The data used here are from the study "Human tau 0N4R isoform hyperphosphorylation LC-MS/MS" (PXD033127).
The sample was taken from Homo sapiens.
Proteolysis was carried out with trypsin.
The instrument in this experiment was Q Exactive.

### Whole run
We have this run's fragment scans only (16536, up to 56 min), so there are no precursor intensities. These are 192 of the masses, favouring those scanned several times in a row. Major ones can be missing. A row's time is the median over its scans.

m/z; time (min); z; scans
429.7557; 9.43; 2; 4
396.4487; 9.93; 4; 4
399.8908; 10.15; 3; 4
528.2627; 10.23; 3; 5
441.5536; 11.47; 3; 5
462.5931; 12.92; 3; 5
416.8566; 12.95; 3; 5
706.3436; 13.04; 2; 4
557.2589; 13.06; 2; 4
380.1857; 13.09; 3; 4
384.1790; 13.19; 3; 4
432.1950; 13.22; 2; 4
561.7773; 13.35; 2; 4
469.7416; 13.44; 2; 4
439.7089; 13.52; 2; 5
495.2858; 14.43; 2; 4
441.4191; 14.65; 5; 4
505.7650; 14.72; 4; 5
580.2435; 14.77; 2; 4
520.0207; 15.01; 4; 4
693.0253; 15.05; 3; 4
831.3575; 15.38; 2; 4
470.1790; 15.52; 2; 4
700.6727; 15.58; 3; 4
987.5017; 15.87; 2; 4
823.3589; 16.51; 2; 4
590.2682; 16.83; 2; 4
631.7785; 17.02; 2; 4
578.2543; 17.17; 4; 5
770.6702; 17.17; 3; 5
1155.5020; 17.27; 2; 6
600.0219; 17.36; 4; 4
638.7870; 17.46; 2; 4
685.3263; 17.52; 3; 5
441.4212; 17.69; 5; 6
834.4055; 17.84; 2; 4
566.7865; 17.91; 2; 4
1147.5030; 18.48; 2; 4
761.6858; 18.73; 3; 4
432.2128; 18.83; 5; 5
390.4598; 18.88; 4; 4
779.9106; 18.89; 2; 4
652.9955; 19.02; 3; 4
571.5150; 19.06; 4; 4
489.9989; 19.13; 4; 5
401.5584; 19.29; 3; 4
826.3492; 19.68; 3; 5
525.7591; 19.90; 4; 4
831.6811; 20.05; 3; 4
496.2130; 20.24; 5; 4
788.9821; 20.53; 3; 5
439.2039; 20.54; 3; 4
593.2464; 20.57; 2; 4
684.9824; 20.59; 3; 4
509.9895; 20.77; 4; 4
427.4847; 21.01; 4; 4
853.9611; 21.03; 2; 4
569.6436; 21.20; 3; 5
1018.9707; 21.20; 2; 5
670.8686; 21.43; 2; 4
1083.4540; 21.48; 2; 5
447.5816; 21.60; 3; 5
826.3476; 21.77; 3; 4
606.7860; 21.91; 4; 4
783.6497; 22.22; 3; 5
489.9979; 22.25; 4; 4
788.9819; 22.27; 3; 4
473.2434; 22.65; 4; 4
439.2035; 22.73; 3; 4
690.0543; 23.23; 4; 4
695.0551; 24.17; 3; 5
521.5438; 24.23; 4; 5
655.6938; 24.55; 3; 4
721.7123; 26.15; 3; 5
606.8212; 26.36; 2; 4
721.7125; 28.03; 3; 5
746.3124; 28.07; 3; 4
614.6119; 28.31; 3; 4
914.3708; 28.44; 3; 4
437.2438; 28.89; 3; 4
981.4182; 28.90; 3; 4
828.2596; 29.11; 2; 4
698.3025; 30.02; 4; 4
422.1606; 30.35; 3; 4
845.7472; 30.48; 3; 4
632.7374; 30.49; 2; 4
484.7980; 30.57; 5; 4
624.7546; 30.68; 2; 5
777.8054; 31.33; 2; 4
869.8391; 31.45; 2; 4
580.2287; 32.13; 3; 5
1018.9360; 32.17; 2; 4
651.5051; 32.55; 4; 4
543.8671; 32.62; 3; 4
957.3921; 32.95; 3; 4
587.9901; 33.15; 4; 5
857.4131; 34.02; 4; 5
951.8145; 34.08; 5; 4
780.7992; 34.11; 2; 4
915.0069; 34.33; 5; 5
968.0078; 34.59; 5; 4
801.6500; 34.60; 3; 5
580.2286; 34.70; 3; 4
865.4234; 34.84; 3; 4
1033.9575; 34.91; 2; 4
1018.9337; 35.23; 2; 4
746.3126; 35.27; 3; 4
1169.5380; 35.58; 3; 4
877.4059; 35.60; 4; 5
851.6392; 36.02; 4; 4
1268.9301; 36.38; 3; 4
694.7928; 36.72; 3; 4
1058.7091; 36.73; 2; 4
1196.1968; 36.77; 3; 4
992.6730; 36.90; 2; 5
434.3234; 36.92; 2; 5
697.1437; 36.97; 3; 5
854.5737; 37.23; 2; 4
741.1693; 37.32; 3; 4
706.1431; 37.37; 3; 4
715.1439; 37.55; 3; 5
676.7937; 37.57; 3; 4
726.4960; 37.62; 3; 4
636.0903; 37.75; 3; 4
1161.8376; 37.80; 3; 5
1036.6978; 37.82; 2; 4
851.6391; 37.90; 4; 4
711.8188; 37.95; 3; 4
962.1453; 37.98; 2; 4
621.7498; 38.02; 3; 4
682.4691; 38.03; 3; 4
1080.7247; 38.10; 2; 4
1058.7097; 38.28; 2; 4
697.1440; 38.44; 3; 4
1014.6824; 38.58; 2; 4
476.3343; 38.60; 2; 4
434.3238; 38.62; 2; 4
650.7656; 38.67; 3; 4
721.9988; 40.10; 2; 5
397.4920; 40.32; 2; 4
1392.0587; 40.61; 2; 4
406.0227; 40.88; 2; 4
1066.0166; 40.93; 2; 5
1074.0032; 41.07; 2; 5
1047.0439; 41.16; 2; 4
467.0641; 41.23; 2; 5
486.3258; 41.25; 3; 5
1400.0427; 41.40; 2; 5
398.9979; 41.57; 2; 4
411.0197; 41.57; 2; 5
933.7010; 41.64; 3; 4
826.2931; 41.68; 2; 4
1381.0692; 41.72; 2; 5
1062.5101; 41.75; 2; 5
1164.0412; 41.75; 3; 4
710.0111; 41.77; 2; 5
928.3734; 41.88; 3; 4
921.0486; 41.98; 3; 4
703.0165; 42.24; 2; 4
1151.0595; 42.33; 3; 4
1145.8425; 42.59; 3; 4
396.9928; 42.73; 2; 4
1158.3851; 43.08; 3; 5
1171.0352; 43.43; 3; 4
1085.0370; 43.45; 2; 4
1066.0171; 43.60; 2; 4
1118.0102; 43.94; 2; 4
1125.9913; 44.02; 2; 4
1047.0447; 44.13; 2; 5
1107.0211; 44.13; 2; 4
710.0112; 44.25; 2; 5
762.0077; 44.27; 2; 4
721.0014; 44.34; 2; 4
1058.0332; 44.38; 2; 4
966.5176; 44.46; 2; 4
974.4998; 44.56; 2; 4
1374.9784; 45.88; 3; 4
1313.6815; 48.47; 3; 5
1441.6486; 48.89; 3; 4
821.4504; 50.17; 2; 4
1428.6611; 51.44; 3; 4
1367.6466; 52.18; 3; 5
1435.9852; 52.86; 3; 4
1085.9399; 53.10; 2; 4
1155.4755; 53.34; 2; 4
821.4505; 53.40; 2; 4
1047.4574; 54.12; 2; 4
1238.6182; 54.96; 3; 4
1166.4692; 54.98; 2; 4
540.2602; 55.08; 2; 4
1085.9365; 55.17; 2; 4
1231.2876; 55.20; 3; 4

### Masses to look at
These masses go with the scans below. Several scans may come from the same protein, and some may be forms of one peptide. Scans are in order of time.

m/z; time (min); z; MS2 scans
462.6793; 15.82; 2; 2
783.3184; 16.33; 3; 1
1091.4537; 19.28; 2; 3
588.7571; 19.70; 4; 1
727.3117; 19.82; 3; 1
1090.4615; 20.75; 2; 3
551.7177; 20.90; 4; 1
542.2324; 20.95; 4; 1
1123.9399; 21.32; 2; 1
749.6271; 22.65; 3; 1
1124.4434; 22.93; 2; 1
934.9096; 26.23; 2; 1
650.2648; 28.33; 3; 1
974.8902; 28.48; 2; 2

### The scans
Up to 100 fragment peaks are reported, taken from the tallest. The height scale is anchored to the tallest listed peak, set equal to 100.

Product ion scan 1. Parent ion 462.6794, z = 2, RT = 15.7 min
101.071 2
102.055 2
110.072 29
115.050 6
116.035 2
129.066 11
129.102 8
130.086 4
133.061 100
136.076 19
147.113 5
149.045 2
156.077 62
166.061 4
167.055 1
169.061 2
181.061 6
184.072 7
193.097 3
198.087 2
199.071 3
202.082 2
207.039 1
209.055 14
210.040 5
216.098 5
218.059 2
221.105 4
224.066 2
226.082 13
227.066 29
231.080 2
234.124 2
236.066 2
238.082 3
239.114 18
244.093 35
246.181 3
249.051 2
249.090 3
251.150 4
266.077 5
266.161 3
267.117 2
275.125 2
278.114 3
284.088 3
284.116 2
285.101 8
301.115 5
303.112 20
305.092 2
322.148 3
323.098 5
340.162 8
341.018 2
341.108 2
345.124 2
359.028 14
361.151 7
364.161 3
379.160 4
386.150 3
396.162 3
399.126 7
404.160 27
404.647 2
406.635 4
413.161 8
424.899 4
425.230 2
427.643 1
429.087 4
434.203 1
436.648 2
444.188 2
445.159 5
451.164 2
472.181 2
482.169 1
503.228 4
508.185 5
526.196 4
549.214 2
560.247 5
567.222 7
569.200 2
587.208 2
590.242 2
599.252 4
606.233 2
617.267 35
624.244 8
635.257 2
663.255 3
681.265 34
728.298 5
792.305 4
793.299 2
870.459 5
Interpretation: DQGGYTM[Oxidation]H, probability 0.99
Peak identities: y1 at 156.077, y2 at 303.112, y3 at 404.160, y4 at 567.222, y4^2 at 284.116, y5 at 624.244, y6 at 681.265, b2 at 244.093, b3 at 301.115, y2-CH4SO at 239.114, y2-H2O at 285.101, y3-CH4SO at 340.162, y3-H2O at 386.150, y4-CH4SO at 503.228, y4-H2O at 549.214, y5-CH4SO at 560.247, y5-H2O at 606.233, y6-CH4SO at 617.267, y6-H2O at 663.255, y7-NH3 at 792.305, y7-H2O^2 at 396.162, b2-H2O at 226.082, b2-NH3 at 227.066, b3-NH3 at 284.088, b4-NH3 at 341.108, a2 at 216.098, int. GG at 115.050, int. TM[Oxidation]-H2O at 231.080, int. TM[Oxidation] at 249.090, int. GGY at 278.114, int. GGYT at 379.160, imm Q at 101.071, imm H at 110.072, imm Y at 136.076

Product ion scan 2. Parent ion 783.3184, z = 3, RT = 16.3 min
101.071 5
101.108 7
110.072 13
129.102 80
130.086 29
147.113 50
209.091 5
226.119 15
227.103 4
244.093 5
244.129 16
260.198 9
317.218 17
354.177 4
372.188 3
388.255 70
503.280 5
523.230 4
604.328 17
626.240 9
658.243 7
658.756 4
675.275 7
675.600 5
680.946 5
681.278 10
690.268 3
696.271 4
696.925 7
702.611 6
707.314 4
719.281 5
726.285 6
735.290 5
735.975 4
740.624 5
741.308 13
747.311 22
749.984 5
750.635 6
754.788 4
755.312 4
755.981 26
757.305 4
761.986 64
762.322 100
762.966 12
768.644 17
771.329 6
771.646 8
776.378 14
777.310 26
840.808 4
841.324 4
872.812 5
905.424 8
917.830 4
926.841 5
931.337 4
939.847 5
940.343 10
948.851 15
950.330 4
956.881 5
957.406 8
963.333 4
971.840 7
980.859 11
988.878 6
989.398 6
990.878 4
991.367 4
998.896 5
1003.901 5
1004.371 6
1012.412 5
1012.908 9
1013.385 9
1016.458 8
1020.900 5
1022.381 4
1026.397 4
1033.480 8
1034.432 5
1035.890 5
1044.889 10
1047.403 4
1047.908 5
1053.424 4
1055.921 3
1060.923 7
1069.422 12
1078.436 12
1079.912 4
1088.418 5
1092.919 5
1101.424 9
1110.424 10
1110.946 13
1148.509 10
Interpretation: KDQGGYTM[Oxidation]HQDQEGDTDAGLK with a calcium ion in place of two protons (+37.947 Da) (unlocalised), probability 0.90
Peak identities: y1 at 147.113, y2 at 260.198, y3 at 317.218, y4 at 388.255, y5 at 503.280, y6 at 604.328, y8 at 776.378, y9 at 905.424, y10 at 1033.480, y13^2 at 726.285, y18^2 at 988.878, y20^2 at 1110.424, y20^3 at 740.624, b2 at 244.129, b3 at 372.188, b9 at 1034.432, b11^2 at 658.243, b15^2 at 872.812, b17^2 at 980.859, b19^2 at 1044.889, b20^2 at 1101.424, y1-H2O at 129.102, y1-NH3 at 130.086, y10-NH3 at 1016.458, y15-H2O^2 at 841.324, y18-CH4SO^2 at 956.881, b2-H2O at 226.119, b2-NH3 at 227.103, b3-H2O at 354.177, b17-H2O^2 at 971.840, b19-H2O^2 at 1035.890, b20-NH3^2 at 1092.919, a1 at 101.108, p-CH4SO^3 at 761.986, p-H2O^3 at 777.310, int. DAG at 244.093, imm Q at 101.071, imm H at 110.072, p-CH4SO^3 M+1 at 762.322

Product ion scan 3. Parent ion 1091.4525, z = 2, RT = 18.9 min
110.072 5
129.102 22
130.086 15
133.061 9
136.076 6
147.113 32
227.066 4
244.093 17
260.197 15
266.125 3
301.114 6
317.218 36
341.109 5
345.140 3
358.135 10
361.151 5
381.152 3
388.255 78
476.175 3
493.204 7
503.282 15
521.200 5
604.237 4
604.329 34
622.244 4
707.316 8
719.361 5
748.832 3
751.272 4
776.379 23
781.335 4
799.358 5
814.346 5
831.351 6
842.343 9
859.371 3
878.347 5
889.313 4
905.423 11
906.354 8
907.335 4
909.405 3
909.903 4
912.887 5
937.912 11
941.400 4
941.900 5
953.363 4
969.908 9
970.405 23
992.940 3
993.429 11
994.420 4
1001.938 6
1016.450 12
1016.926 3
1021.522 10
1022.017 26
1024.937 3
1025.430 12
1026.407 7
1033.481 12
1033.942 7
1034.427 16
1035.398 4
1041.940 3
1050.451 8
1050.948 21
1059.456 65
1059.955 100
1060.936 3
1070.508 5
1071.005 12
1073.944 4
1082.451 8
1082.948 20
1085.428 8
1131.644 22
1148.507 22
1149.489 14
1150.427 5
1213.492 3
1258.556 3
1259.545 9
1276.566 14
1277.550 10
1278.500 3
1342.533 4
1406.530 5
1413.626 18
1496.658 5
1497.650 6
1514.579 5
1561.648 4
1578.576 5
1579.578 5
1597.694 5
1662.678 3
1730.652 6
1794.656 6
Against scan 1, this peptide measures about 1257.55 Da heavier. The peaks in common include that scan's b2 and b3. Shifted by that mass, divided by the ion's charge: that scan's y1 to 1413.626 (y13 here), y4^2 to 912.887 (y16^2 here).
Interpretation: DQGGYTM[Oxidation]HQDQEGDTDAGLK, probability 0.99
Peak identities: y1 at 147.113, y2 at 260.197, y3 at 317.218, y4 at 388.255, y5 at 503.282, y6 at 604.329, y7 at 719.361, y8 at 776.379, y9 at 905.423, y10 at 1033.481, y11 at 1148.507, y12 at 1276.566, y13 at 1413.626, y13^2 at 707.316, y15^2 at 831.351, y16^2 at 912.887, y17^2 at 941.400, y18^2 at 969.908, y19^2 at 1033.942, b2 at 244.093, b3 at 301.114, b4 at 358.135, b5 at 521.200, b6 at 622.244, b12 at 1406.530, b14 at 1578.576, b16 at 1794.656, y1-H2O at 129.102, y1-NH3 at 130.086, y10-NH3 at 1016.450, y12-H2O at 1258.556, y12-NH3 at 1259.545, y14-CH4SO at 1496.658, y15-CH4SO^2 at 799.358, y17-CH4SO^2 at 909.405, y18-CH4SO^2 at 937.912, y19-CH4SO^2 at 1001.938, y19-H2O^2 at 1024.937, y19-NH3^2 at 1025.430, b2-NH3 at 227.066, b4-NH3 at 341.109, b6-H2O at 604.237, b7-H2O at 751.272, b8-CH4SO at 842.343, b8-NH3 at 889.313, b9-CH4SO at 970.405, b10-CH4SO at 1085.428, b11-CH4SO at 1213.492, b12-CH4SO at 1342.533, b14-CH4SO at 1514.579, b16-CH4SO at 1730.652, a5 at 493.204, p-CH4SO^2 at 1059.456, p-H2O^2 at 1082.451, p-NH3^2 at 1082.948, int. HQ at 266.125, int. TDAG at 345.140, int. HQD at 381.152, imm H at 110.072, imm Y at 136.076, y17-CH4SO^2 M+1 at 909.903, y17^2 M+1 at 941.900, p-CH4SO^2 M+1 at 1059.955, y14-CH4SO M+1 at 1497.650, b14 M+1 at 1579.578

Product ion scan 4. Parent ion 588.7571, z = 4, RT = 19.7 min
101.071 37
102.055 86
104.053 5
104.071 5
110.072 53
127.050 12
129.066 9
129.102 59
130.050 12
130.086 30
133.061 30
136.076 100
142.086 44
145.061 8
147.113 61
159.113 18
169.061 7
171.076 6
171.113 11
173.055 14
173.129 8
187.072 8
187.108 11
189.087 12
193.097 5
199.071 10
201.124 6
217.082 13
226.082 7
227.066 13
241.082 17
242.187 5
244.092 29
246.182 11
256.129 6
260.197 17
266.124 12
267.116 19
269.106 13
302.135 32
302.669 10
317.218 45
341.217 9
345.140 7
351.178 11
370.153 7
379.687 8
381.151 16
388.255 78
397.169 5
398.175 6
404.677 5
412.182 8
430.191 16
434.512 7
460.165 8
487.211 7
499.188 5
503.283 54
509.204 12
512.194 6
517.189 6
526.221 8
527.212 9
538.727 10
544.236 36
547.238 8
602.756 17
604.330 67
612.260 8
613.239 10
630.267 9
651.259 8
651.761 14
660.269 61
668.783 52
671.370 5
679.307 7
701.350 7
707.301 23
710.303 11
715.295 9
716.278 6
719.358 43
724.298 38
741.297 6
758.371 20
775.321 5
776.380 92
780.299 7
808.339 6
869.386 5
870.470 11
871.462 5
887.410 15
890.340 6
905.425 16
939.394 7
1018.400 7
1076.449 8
Relative to scan 2, this peptide measures about 4.07 Da heavier. The peaks in common include that scan's y1, y2, y3, y4, y5, y6, y8 and y9. Shifted by that mass, divided by the ion's charge: scan 2's b11^2 to 660.269.
Interpretation: K[Carboxymethyl]DQGGYTMHQDQEGDTDAGLK, probability 0.70; else something unlisted, probability 0.30
Peak identities: y1 at 147.113, y2 at 260.197, y3 at 317.218, y3^2 at 159.113, y4 at 388.255, y5 at 503.283, y6 at 604.330, y6^2 at 302.669, y7 at 719.358, y8 at 776.380, y9 at 905.425, b2 at 302.135, b3 at 430.191, b4 at 487.211, b5 at 544.236, b6 at 707.301, b7^2 at 404.677, b8 at 939.394, b9 at 1076.449, b9^2 at 538.727, b10^2 at 602.756, b11^2 at 660.269, b12^2 at 724.298, b13^3 at 526.221, b18^2 at 1018.400, y1-H2O at 129.102, y1-NH3 at 130.086, y2-H2O at 242.187, y7-H2O at 701.350, y7-H2O^2 at 351.178, y8-H2O at 758.371, y8-H2O^2 at 379.687, y9-H2O at 887.410, y12-NH3^2 at 630.267, b3-H2O at 412.182, b5-NH3 at 527.212, b11-H2O^2 at 651.259, b11-NH3^2 at 651.761, b12-H2O^2 at 715.295, a6 at 679.307, int. AG at 129.066, int. GD-CO at 145.061, int. EG-H2O at 169.061, int. GL at 171.113, int. GD at 173.055, int. EG at 187.072, int. DT-CO at 189.087, int. DT-H2O at 199.071, int. DT at 217.082, int. DQ at 244.092, int. HQ at 266.124, int. MH at 269.106, int. TDAG at 345.140, int. TMH at 370.153, int. HQD at 381.151, int. MHQD at 512.194, imm Q at 101.071, imm E at 102.055, imm M at 104.053, imm H at 110.072, imm Y at 136.076

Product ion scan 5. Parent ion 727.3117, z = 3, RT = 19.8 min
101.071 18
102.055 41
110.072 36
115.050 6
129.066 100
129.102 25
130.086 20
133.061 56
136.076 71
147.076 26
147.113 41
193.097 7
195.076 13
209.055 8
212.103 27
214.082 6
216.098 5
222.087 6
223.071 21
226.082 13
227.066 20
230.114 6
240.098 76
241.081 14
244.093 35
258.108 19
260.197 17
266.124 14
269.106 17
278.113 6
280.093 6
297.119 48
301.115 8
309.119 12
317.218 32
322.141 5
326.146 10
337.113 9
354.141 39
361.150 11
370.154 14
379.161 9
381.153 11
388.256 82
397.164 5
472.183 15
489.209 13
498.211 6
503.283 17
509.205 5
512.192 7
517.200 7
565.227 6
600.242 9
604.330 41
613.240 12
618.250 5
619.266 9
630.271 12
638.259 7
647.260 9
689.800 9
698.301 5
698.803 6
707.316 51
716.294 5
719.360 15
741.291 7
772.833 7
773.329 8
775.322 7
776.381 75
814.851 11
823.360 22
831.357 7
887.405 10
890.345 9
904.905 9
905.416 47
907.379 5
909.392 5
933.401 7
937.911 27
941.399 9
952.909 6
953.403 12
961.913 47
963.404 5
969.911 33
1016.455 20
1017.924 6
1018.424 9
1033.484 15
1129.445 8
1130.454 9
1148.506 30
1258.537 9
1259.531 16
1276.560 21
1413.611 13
Interpretation: unassigned

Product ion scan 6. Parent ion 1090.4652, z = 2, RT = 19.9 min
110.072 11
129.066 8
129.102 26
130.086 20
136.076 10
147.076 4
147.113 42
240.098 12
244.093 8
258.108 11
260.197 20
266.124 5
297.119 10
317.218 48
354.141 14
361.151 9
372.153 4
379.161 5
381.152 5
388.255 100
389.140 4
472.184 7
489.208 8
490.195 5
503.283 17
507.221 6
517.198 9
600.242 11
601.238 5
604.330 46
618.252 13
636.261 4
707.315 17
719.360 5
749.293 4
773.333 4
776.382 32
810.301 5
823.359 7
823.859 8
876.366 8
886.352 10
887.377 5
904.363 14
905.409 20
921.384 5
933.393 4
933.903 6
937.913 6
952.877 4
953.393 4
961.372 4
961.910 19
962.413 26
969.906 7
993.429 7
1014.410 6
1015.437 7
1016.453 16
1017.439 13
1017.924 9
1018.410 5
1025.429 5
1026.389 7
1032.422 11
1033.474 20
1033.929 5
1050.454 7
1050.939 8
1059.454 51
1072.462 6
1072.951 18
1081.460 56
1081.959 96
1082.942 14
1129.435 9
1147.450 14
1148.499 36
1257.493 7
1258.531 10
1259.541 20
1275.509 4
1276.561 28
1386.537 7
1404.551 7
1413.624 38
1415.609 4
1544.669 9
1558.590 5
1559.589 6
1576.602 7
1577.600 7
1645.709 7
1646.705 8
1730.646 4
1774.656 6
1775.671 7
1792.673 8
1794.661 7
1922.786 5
Interpretation: no peptide assigned

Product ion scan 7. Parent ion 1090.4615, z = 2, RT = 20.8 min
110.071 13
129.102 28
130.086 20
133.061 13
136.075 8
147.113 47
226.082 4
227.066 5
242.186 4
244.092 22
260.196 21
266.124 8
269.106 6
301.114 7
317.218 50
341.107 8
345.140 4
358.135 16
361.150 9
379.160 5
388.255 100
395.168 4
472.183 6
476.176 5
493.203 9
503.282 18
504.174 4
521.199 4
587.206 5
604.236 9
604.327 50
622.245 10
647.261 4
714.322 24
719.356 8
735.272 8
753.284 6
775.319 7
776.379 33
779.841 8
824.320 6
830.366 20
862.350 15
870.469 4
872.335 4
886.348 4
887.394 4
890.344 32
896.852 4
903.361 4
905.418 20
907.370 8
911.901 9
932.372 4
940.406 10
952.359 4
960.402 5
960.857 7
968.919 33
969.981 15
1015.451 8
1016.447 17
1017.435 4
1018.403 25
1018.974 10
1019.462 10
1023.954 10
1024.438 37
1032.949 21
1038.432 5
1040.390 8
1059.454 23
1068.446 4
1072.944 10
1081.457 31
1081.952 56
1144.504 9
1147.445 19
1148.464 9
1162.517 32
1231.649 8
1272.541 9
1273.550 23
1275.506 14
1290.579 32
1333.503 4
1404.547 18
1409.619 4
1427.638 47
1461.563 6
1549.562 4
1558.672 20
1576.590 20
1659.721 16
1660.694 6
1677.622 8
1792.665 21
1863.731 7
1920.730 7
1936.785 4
Interpretation: none found

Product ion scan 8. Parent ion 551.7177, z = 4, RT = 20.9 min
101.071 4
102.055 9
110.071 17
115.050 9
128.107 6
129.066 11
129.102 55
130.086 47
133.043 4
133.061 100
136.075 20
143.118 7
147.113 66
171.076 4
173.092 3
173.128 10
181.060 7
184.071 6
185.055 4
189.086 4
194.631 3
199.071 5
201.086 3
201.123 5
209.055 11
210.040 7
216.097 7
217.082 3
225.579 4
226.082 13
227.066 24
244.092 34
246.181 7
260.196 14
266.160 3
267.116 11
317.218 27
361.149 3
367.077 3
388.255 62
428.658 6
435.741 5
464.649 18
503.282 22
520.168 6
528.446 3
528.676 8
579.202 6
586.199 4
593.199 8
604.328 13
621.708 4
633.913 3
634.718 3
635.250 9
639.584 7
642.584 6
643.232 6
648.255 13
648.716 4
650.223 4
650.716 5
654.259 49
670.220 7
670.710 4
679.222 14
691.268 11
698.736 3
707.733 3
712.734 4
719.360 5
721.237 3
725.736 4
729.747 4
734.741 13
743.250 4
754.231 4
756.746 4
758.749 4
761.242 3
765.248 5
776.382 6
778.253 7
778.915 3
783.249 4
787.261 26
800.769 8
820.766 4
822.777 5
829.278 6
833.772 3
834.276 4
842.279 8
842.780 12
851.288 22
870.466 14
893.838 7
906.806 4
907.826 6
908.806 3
Interpretation: no reliable match

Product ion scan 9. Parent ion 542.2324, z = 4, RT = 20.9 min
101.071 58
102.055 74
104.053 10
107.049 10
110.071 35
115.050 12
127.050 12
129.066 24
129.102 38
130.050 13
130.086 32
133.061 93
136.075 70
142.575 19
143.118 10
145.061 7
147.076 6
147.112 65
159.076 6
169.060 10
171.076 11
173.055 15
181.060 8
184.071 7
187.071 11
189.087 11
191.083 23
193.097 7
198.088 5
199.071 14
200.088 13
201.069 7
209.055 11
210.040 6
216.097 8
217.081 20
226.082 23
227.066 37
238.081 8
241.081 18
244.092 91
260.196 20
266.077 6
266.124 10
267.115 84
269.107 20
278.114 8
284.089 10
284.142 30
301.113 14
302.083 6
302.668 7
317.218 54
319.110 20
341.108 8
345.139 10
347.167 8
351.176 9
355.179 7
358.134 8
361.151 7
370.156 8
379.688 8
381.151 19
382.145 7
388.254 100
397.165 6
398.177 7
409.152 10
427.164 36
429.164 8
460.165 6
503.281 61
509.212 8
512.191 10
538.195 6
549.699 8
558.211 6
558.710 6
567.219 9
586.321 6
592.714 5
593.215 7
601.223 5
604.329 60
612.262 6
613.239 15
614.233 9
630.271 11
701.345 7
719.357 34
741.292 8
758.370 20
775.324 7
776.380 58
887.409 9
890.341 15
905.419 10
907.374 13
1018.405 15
Compared with scan 3, this peptide measures about 15.99 Da lighter. Shared peaks include that scan's y2, y3, y4, y5, y6, y7, y8 and y9.
Interpretation: DQGGYTMHQDQEGDTDAGLK, probability 0.98
Peak identities: y1 at 147.112, y2 at 260.196, y3 at 317.218, y4 at 388.254, y5 at 503.281, y6 at 604.329, y6^2 at 302.668, y7 at 719.357, y8 at 776.380, y9 at 905.419, b2 at 244.092, b3 at 301.113, b4 at 358.134, b8 at 890.341, b9 at 1018.405, b10^2 at 567.219, y1-H2O at 129.102, y1-NH3 at 130.086, y6-H2O at 586.321, y7-H2O at 701.345, y7-H2O^2 at 351.176, y8-H2O at 758.370, y8-H2O^2 at 379.688, y9-H2O at 887.409, y12-NH3^2 at 630.271, b2-H2O at 226.082, b2-NH3 at 227.066, b3-NH3 at 284.089, b4-NH3 at 341.108, b10-H2O^2 at 558.211, b10-NH3^2 at 558.710, a2 at 216.097, int. GG at 115.050, int. AG at 129.066, int. GD-CO at 145.061, int. EG-CO at 159.076, int. EG-H2O at 169.060, int. GD at 173.055, int. EG at 187.071, int. DT-CO at 189.087, int. DT-H2O at 199.071, int. DT at 217.081, int. HQ at 266.124, int. MH at 269.107, int. GGY at 278.114, int. TDAG at 345.139, int. TMH at 370.156, int. HQD at 381.151, int. MHQ at 397.165, int. HQDQ at 509.212, int. MHQD at 512.191, imm Q at 101.071, imm E at 102.055, imm M at 104.053, imm H at 110.071, imm Y at 136.075

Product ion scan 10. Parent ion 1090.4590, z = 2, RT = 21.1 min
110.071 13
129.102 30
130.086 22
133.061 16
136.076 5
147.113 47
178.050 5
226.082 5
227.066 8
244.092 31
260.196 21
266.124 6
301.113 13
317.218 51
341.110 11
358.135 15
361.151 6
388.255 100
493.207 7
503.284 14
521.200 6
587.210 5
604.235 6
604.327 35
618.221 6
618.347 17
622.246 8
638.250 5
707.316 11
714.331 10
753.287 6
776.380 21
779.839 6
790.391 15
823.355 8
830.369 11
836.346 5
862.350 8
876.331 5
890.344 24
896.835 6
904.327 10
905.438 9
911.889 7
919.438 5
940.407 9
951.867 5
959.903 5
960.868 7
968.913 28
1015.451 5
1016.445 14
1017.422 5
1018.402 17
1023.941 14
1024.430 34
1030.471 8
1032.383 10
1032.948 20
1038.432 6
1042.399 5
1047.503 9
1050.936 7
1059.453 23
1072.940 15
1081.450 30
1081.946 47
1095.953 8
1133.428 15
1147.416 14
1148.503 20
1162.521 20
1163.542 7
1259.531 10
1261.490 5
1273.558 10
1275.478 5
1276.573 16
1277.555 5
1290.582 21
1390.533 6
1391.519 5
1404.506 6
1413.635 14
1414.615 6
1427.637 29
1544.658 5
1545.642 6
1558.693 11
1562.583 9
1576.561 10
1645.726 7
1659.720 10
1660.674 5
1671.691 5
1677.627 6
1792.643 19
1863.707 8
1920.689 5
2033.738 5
Interpretation: none found

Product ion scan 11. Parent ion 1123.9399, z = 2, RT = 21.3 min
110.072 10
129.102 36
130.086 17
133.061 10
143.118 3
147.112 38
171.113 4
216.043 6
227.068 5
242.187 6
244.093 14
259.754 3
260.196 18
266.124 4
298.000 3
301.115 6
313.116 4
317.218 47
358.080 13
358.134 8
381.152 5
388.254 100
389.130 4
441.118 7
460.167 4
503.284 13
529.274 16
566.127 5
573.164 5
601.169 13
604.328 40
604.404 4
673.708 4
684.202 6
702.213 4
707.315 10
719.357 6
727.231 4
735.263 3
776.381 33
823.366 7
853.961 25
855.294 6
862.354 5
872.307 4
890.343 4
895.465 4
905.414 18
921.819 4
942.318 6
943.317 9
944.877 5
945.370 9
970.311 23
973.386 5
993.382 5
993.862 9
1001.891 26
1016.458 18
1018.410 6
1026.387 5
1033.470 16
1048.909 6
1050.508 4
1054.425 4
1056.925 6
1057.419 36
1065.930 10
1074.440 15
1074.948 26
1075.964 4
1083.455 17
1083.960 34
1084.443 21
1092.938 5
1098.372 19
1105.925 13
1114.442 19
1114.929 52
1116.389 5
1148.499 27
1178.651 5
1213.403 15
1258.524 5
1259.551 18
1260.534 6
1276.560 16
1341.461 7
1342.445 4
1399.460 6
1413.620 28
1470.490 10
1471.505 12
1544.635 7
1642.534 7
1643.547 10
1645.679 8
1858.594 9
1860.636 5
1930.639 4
Interpretation: DQGGY[Phospho]TMHQDQEGDTDAGLK isolated at M+1, probability 0.99
Peak identities: y1 at 147.112, y2 at 260.196, y3 at 317.218, y4 at 388.254, y5 at 503.284, y6 at 604.328, y7 at 719.357, y8 at 776.381, y9 at 905.414, y10 at 1033.470, y11 at 1148.499, y12 at 1276.560, y13 at 1413.620, y13^2 at 707.315, y14 at 1544.635, y15^2 at 823.366, y16^2 at 944.877, y17^2 at 973.386, y18^2 at 1001.891, y19^2 at 1065.930, b2 at 244.093, b3 at 301.115, b4 at 358.134, b5 at 601.169, b6 at 702.213, b8 at 970.311, b9 at 1098.372, b10 at 1213.403, b11 at 1341.461, b12 at 1470.490, b14 at 1642.534, b15^2 at 872.307, b16 at 1858.594, b18^2 at 993.862, y1-H2O at 129.102, y1-NH3 at 130.086, y2-H2O at 242.187, y10-NH3 at 1016.458, y12-NH3 at 1259.551, y18-NH3^2 at 993.382, y19-H2O^2 at 1056.925, y19-NH3^2 at 1057.419, b2-NH3 at 227.068, b6-H2O at 684.202, b12-NH3^2 at 727.231, a8 at 942.318, p-H3PO4^2 at 1074.440, p-H2O^2 at 1114.442, p-NH3^2 at 1114.929, int. GL-CO at 143.118, int. GL at 171.113, int. HQ at 266.124, int. GGY[Phospho] at 358.080, int. HQD at 381.152, int. GDTD at 389.130, imm H at 110.072, imm Y(ph) at 216.043, a8 M+1 at 943.317, y16^2 M+1 at 945.370, p-H3PO4^2 M+1 at 1074.948, b12 M+1 at 1471.505, b14 M+1 at 1643.547

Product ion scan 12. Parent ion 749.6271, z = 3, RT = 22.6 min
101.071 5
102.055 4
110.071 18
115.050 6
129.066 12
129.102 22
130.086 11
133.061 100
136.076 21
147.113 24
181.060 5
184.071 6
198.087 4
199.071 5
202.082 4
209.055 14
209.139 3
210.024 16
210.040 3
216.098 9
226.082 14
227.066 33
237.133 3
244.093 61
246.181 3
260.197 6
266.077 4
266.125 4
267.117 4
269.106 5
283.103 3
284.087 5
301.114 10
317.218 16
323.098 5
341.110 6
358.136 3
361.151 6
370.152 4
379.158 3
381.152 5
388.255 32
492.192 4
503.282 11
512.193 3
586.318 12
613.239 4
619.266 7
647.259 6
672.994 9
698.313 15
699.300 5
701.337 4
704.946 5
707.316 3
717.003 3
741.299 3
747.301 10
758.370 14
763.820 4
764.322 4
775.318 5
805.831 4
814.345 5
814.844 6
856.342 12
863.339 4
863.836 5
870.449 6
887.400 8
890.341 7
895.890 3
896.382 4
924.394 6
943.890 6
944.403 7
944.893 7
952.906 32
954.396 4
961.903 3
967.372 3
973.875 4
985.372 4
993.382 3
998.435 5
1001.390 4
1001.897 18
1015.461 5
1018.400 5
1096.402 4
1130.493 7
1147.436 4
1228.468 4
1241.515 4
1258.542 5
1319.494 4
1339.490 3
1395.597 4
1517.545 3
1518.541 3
Interpretation: DQGGYTMHQDQEGDT[Phospho]DAGLK isolated at M+1, probability 0.99
Peak identities: y1 at 147.113, y2 at 260.197, y3 at 317.218, y4 at 388.255, y5 at 503.282, y8 at 856.342, y9 at 985.372, y11 at 1228.468, y13^2 at 747.301, y15^2 at 863.339, y18^2 at 1001.897, b2 at 244.093, b3 at 301.114, b4 at 358.136, b8 at 890.341, b9 at 1018.400, y1-H2O at 129.102, y1-NH3 at 130.086, y6-H3PO4 at 586.318, y7-H3PO4 at 701.337, y8-H3PO4 at 758.370, y9-H3PO4 at 887.400, y9-H2O at 967.372, y10-H3PO4 at 1015.461, y10-NH3 at 1096.402, y11-H3PO4 at 1130.493, y12-H3PO4 at 1258.542, y12-NH3 at 1339.490, y13-H3PO4 at 1395.597, y13-H3PO4^2 at 698.313, y14-H3PO4^2 at 763.820, y15-H3PO4^2 at 814.345, y16-H3PO4^2 at 895.890, y17-H3PO4^2 at 924.394, y18-H3PO4^2 at 952.906, y18-NH3^2 at 993.382, b2-H2O at 226.082, b2-NH3 at 227.066, b3-H2O at 283.103, b3-NH3 at 284.087, b4-NH3 at 341.110, b9-NH3 at 1001.390, a2 at 216.098, int. GG at 115.050, int. AG at 129.066, int. HQ at 266.125, int. MH at 269.106, int. TMH at 370.152, int. GGYT at 379.158, int. HQD at 381.152, int. MHQD at 512.193, imm Q at 101.071, imm E at 102.055, imm H at 110.071, imm Y at 136.076, y14-H3PO4^2 M+1 at 764.322, y15-H3PO4^2 M+1 at 814.844, y15^2 M+1 at 863.836

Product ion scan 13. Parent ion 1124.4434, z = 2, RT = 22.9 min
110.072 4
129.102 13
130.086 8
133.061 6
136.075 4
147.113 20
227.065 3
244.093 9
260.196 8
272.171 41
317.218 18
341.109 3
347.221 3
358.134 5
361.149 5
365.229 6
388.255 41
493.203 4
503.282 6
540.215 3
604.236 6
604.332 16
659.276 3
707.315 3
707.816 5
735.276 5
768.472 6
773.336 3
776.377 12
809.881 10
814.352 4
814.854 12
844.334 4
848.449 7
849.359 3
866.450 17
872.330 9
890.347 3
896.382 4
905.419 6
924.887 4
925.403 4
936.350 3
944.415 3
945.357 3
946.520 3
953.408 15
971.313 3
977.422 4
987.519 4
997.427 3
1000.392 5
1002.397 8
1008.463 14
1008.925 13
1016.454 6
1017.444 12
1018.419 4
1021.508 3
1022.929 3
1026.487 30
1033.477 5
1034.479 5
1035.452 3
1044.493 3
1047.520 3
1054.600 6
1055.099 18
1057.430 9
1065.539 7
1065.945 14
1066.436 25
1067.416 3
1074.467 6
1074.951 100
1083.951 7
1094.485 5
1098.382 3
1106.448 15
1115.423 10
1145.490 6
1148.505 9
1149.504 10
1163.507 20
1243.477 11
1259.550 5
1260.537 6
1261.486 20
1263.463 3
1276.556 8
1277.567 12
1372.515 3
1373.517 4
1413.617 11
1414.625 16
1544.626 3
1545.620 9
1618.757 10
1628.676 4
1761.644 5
Interpretation: DQGGYT[Phospho]MHQDQEGDTDAGLK isolated at M+2, probability 0.99
Peak identities: y1 at 147.113, y2 at 260.196, y3 at 317.218, y4 at 388.255, y5 at 503.282, y6 at 604.332, y8 at 776.377, y9 at 905.419, y10 at 1033.477, y11 at 1148.505, y12 at 1276.556, y13 at 1413.617, y13^2 at 707.315, b2 at 244.093, b4 at 358.134, y1-H2O at 129.102, y1-NH3 at 130.086, y10-NH3 at 1016.454, y15-H3PO4^2 at 814.352, b2-NH3 at 227.065, b4-NH3 at 341.109, b6-H3PO4 at 604.236, b7-H3PO4 at 735.276, b8-H3PO4 at 872.330, b9-H3PO4 at 1000.392, b10-H3PO4 at 1115.423, b11-H3PO4 at 1243.477, b12-H3PO4 at 1372.515, imm H at 110.072, imm Y at 136.075, y13^2 M+1 at 707.816, y15-H3PO4^2 M+1 at 814.854, y10 M+1 at 1034.479, y11 M+1 at 1149.504, y12 M+1 at 1277.567, b12-H3PO4 M+1 at 1373.517, y13 M+1 at 1414.625

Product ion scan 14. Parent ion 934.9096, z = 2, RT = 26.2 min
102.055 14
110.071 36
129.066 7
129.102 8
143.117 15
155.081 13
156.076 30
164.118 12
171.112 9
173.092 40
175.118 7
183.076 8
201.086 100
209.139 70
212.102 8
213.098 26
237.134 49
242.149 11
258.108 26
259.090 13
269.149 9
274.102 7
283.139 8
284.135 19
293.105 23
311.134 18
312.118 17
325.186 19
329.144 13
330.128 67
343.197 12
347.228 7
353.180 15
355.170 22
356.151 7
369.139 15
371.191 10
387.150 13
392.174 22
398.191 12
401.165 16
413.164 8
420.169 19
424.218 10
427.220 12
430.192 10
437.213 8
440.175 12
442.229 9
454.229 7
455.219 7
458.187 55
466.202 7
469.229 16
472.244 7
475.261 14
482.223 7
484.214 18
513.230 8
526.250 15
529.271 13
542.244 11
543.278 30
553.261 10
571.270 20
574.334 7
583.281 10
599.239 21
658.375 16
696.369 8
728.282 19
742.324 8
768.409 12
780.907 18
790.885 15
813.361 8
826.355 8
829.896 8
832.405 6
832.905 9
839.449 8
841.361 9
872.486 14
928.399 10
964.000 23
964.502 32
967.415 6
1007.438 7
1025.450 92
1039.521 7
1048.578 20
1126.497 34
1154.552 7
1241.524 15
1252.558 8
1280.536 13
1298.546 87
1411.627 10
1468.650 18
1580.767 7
Interpretation: AEEAGIGDTPSLEDEAAGH, probability 0.99
Peak identities: y1 at 156.076, y2 at 213.098, y3 at 284.135, y4 at 355.170, y5 at 484.214, y6 at 599.239, y7 at 728.282, y8 at 841.361, y9 at 928.399, y10 at 1025.450, y10^2 at 513.230, y11 at 1126.497, y12 at 1241.524, y13 at 1298.546, y14 at 1411.627, y15 at 1468.650, b2 at 201.086, b3 at 330.128, b4 at 401.165, b5 at 458.187, b6 at 571.270, y5-H2O at 466.202, y10-H2O at 1007.438, y13-H2O at 1280.536, b2-H2O at 183.076, b3-H2O at 312.118, b5-H2O at 440.175, b6-H2O at 553.261, b9-H2O at 826.355, b13-H2O at 1252.558, a2 at 173.092, a5 at 430.192, a6 at 543.278, int. AG at 129.066, int. GI-CO at 143.117, int. GI at 171.112, int. AGI at 242.149, int. EAG at 258.108, int. EE at 259.090, int. GDT at 274.102, int. EAAG at 329.144, int. EAGI at 371.191, int. EEAG at 387.150, int. PSLE at 427.220, int. PSLED at 542.244, imm E at 102.055, imm H at 110.071

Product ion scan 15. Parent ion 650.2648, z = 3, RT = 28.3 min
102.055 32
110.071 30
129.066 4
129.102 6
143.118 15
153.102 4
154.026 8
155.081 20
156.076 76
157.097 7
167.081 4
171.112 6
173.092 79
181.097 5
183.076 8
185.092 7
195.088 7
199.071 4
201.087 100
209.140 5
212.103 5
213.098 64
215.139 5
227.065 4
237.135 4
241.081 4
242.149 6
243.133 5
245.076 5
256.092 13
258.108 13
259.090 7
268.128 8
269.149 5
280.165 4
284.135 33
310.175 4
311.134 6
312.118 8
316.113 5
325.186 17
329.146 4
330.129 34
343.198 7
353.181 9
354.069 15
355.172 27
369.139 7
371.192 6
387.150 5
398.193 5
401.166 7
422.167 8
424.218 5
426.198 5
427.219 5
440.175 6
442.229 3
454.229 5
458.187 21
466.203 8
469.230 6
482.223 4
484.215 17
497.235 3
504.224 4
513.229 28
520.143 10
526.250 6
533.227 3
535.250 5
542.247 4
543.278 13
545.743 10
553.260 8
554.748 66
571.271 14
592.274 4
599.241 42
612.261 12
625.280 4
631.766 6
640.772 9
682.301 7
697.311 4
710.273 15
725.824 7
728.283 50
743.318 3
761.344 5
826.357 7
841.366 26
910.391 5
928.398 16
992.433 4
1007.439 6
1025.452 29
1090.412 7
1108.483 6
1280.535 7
Against scan 14, this peptide measures about 79.97 Da heavier. Recurring here: scan 14's y4, y5, y6, y7, y8, y9, y10 and y10^2.
Interpretation: AEEAGIGDT[Phospho]PSLEDEAAGH, probability 0.99
Peak identities: y1 at 156.076, y2 at 213.098, y3 at 284.135, y4 at 355.172, y5 at 484.215, y6 at 599.241, y7 at 728.283, y8 at 841.366, y9 at 928.398, y10 at 1025.452, y10^2 at 513.229, b2 at 201.087, b3 at 330.129, b4 at 401.166, b5 at 458.187, b6 at 571.271, b8 at 743.318, y2-H2O at 195.088, y5-H2O at 466.203, y7-H2O at 710.273, y9-H2O at 910.391, y10-H2O at 1007.439, y10-H2O^2 at 504.224, y11-H3PO4 at 1108.483, y11-H3PO4^2 at 554.748, y12-H3PO4^2 at 612.261, y13-H3PO4 at 1280.535, y13-H3PO4^2 at 640.772, y14-H3PO4^2 at 697.311, y15-H3PO4^2 at 725.824, y16-H3PO4^2 at 761.344, b2-H2O at 183.076, b3-H2O at 312.118, b5-H2O at 440.175, b6-H2O at 553.260, b9-H3PO4 at 826.357, b11-H2O at 1090.412, a2 at 173.092, a6 at 543.278, int. AG at 129.066, int. GI-CO at 143.118, int. PS-CO at 157.097, int. PS-H2O at 167.081, int. GI at 171.112, int. PS at 185.092, int. LE-CO at 215.139, int. ED-H2O at 227.065, int. EE-H2O at 241.081, int. AGI at 242.149, int. LE at 243.133, int. ED at 245.076, int. EAG at 258.108, int. EE at 259.090, int. DEA at 316.113, int. EAAG at 329.146, int. GDT[Phospho] at 354.069, int. EAGI at 371.192, int. EEAG at 387.150, int. PSLE at 427.219, int. PSLED at 542.247, imm E at 102.055, imm H at 110.071

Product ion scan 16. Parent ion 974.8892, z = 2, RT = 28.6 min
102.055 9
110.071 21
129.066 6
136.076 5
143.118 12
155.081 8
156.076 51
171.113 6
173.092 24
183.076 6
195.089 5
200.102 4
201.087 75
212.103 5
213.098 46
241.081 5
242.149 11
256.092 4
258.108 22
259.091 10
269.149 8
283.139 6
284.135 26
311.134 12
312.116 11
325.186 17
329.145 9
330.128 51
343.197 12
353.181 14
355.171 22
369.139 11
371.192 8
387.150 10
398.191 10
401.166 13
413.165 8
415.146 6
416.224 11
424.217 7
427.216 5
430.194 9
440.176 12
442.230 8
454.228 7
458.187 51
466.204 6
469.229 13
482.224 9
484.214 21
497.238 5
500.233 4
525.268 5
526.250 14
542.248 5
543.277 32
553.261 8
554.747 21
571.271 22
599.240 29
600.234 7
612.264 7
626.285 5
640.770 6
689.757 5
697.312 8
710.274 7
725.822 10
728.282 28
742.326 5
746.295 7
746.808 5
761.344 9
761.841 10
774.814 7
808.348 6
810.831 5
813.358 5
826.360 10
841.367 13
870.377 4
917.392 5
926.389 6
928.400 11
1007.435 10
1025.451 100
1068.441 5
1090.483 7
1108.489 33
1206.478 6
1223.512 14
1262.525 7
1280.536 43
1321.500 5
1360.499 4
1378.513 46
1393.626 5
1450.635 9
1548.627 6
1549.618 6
The same neutral mass as scan 15, in a different charge state and at about the same time. The peaks in common include that scan's y3, y4, y5, y6, y7, y8, y9 and y10.
Interpretation: AEEAGIGDT[Phospho]PSLEDEAAGH, probability 0.99
Peak identities: y1 at 156.076, y2 at 213.098, y3 at 284.135, y4 at 355.171, y5 at 484.214, y6 at 599.240, y7 at 728.282, y8 at 841.367, y9 at 928.400, y10 at 1025.451, y12 at 1321.500, y13 at 1378.513, y13^2 at 689.757, y14^2 at 746.295, y15 at 1548.627, y15^2 at 774.814, b2 at 201.087, b3 at 330.128, b4 at 401.166, b5 at 458.187, b6 at 571.271, y2-H2O at 195.089, y5-H2O at 466.204, y7-H2O at 710.274, y10-H2O at 1007.435, y11-H3PO4 at 1108.489, y11-H3PO4^2 at 554.747, y12-H3PO4 at 1223.512, y12-H3PO4^2 at 612.264, y13-H3PO4 at 1280.536, y13-H2O at 1360.499, y13-H3PO4^2 at 640.770, y14-H3PO4 at 1393.626, y14-H3PO4^2 at 697.312, y15-H3PO4 at 1450.635, y15-H3PO4^2 at 725.822, y16-H3PO4^2 at 761.344, b2-H2O at 183.076, b3-H2O at 312.116, b5-H2O at 440.176, b6-H2O at 553.261, b9-H3PO4 at 826.360, a2 at 173.092, a5 at 430.194, a6 at 543.277, int. AG at 129.066, int. GI-CO at 143.118, int. GI at 171.113, int. AAG at 200.102, int. EE-H2O at 241.081, int. AGI at 242.149, int. EAG at 258.108, int. EE at 259.091, int. EAAG at 329.145, int. EAGI at 371.192, int. EEAG at 387.150, int. PSLE at 427.216, int. PSLED at 542.248, imm E at 102.055, imm H at 110.071, y16-H3PO4^2 M+1 at 761.841, y15 M+1 at 1549.618

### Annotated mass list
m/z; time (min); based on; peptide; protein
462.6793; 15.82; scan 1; DQGGYTM[Oxidation]H; MAPT
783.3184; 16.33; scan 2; KDQGGYTM[Oxidation]HQDQEGDTDAGLK with a calcium ion in place of two protons (+37.947 Da); the site is not settled; MAPT
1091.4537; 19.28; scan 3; DQGGYTM[Oxidation]HQDQEGDTDAGLK; MAPT
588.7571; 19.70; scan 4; K[Carboxymethyl]DQGGYTMHQDQEGDTDAGLK (uncertain); MAPT, if the peptide is right
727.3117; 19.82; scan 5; no label; -
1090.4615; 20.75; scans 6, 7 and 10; no label; -
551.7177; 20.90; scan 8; no label; -
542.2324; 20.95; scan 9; DQGGYTMHQDQEGDTDAGLK; MAPT
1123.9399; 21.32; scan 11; DQGGY[Phospho]TMHQDQEGDTDAGLK isolated at M+1; MAPT
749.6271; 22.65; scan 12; DQGGYTMHQDQEGDT[Phospho]DAGLK isolated at M+1; MAPT
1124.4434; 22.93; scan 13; DQGGYT[Phospho]MHQDQEGDTDAGLK isolated at M+2; MAPT
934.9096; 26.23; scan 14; AEEAGIGDTPSLEDEAAGH; MAPT
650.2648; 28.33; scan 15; AEEAGIGDT[Phospho]PSLEDEAAGH; MAPT
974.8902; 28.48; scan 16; AEEAGIGDT[Phospho]PSLEDEAAGH; MAPT

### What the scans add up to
- Scans 1, 2, 3, 9, 11, 12, 13, 14, 15 and 16: 4 peptides of Microtubule-associated protein tau (MAPT, P10636). These scans cover residues 24-44 and 103-121 of its 758 residues. Scan 4 may belong here too.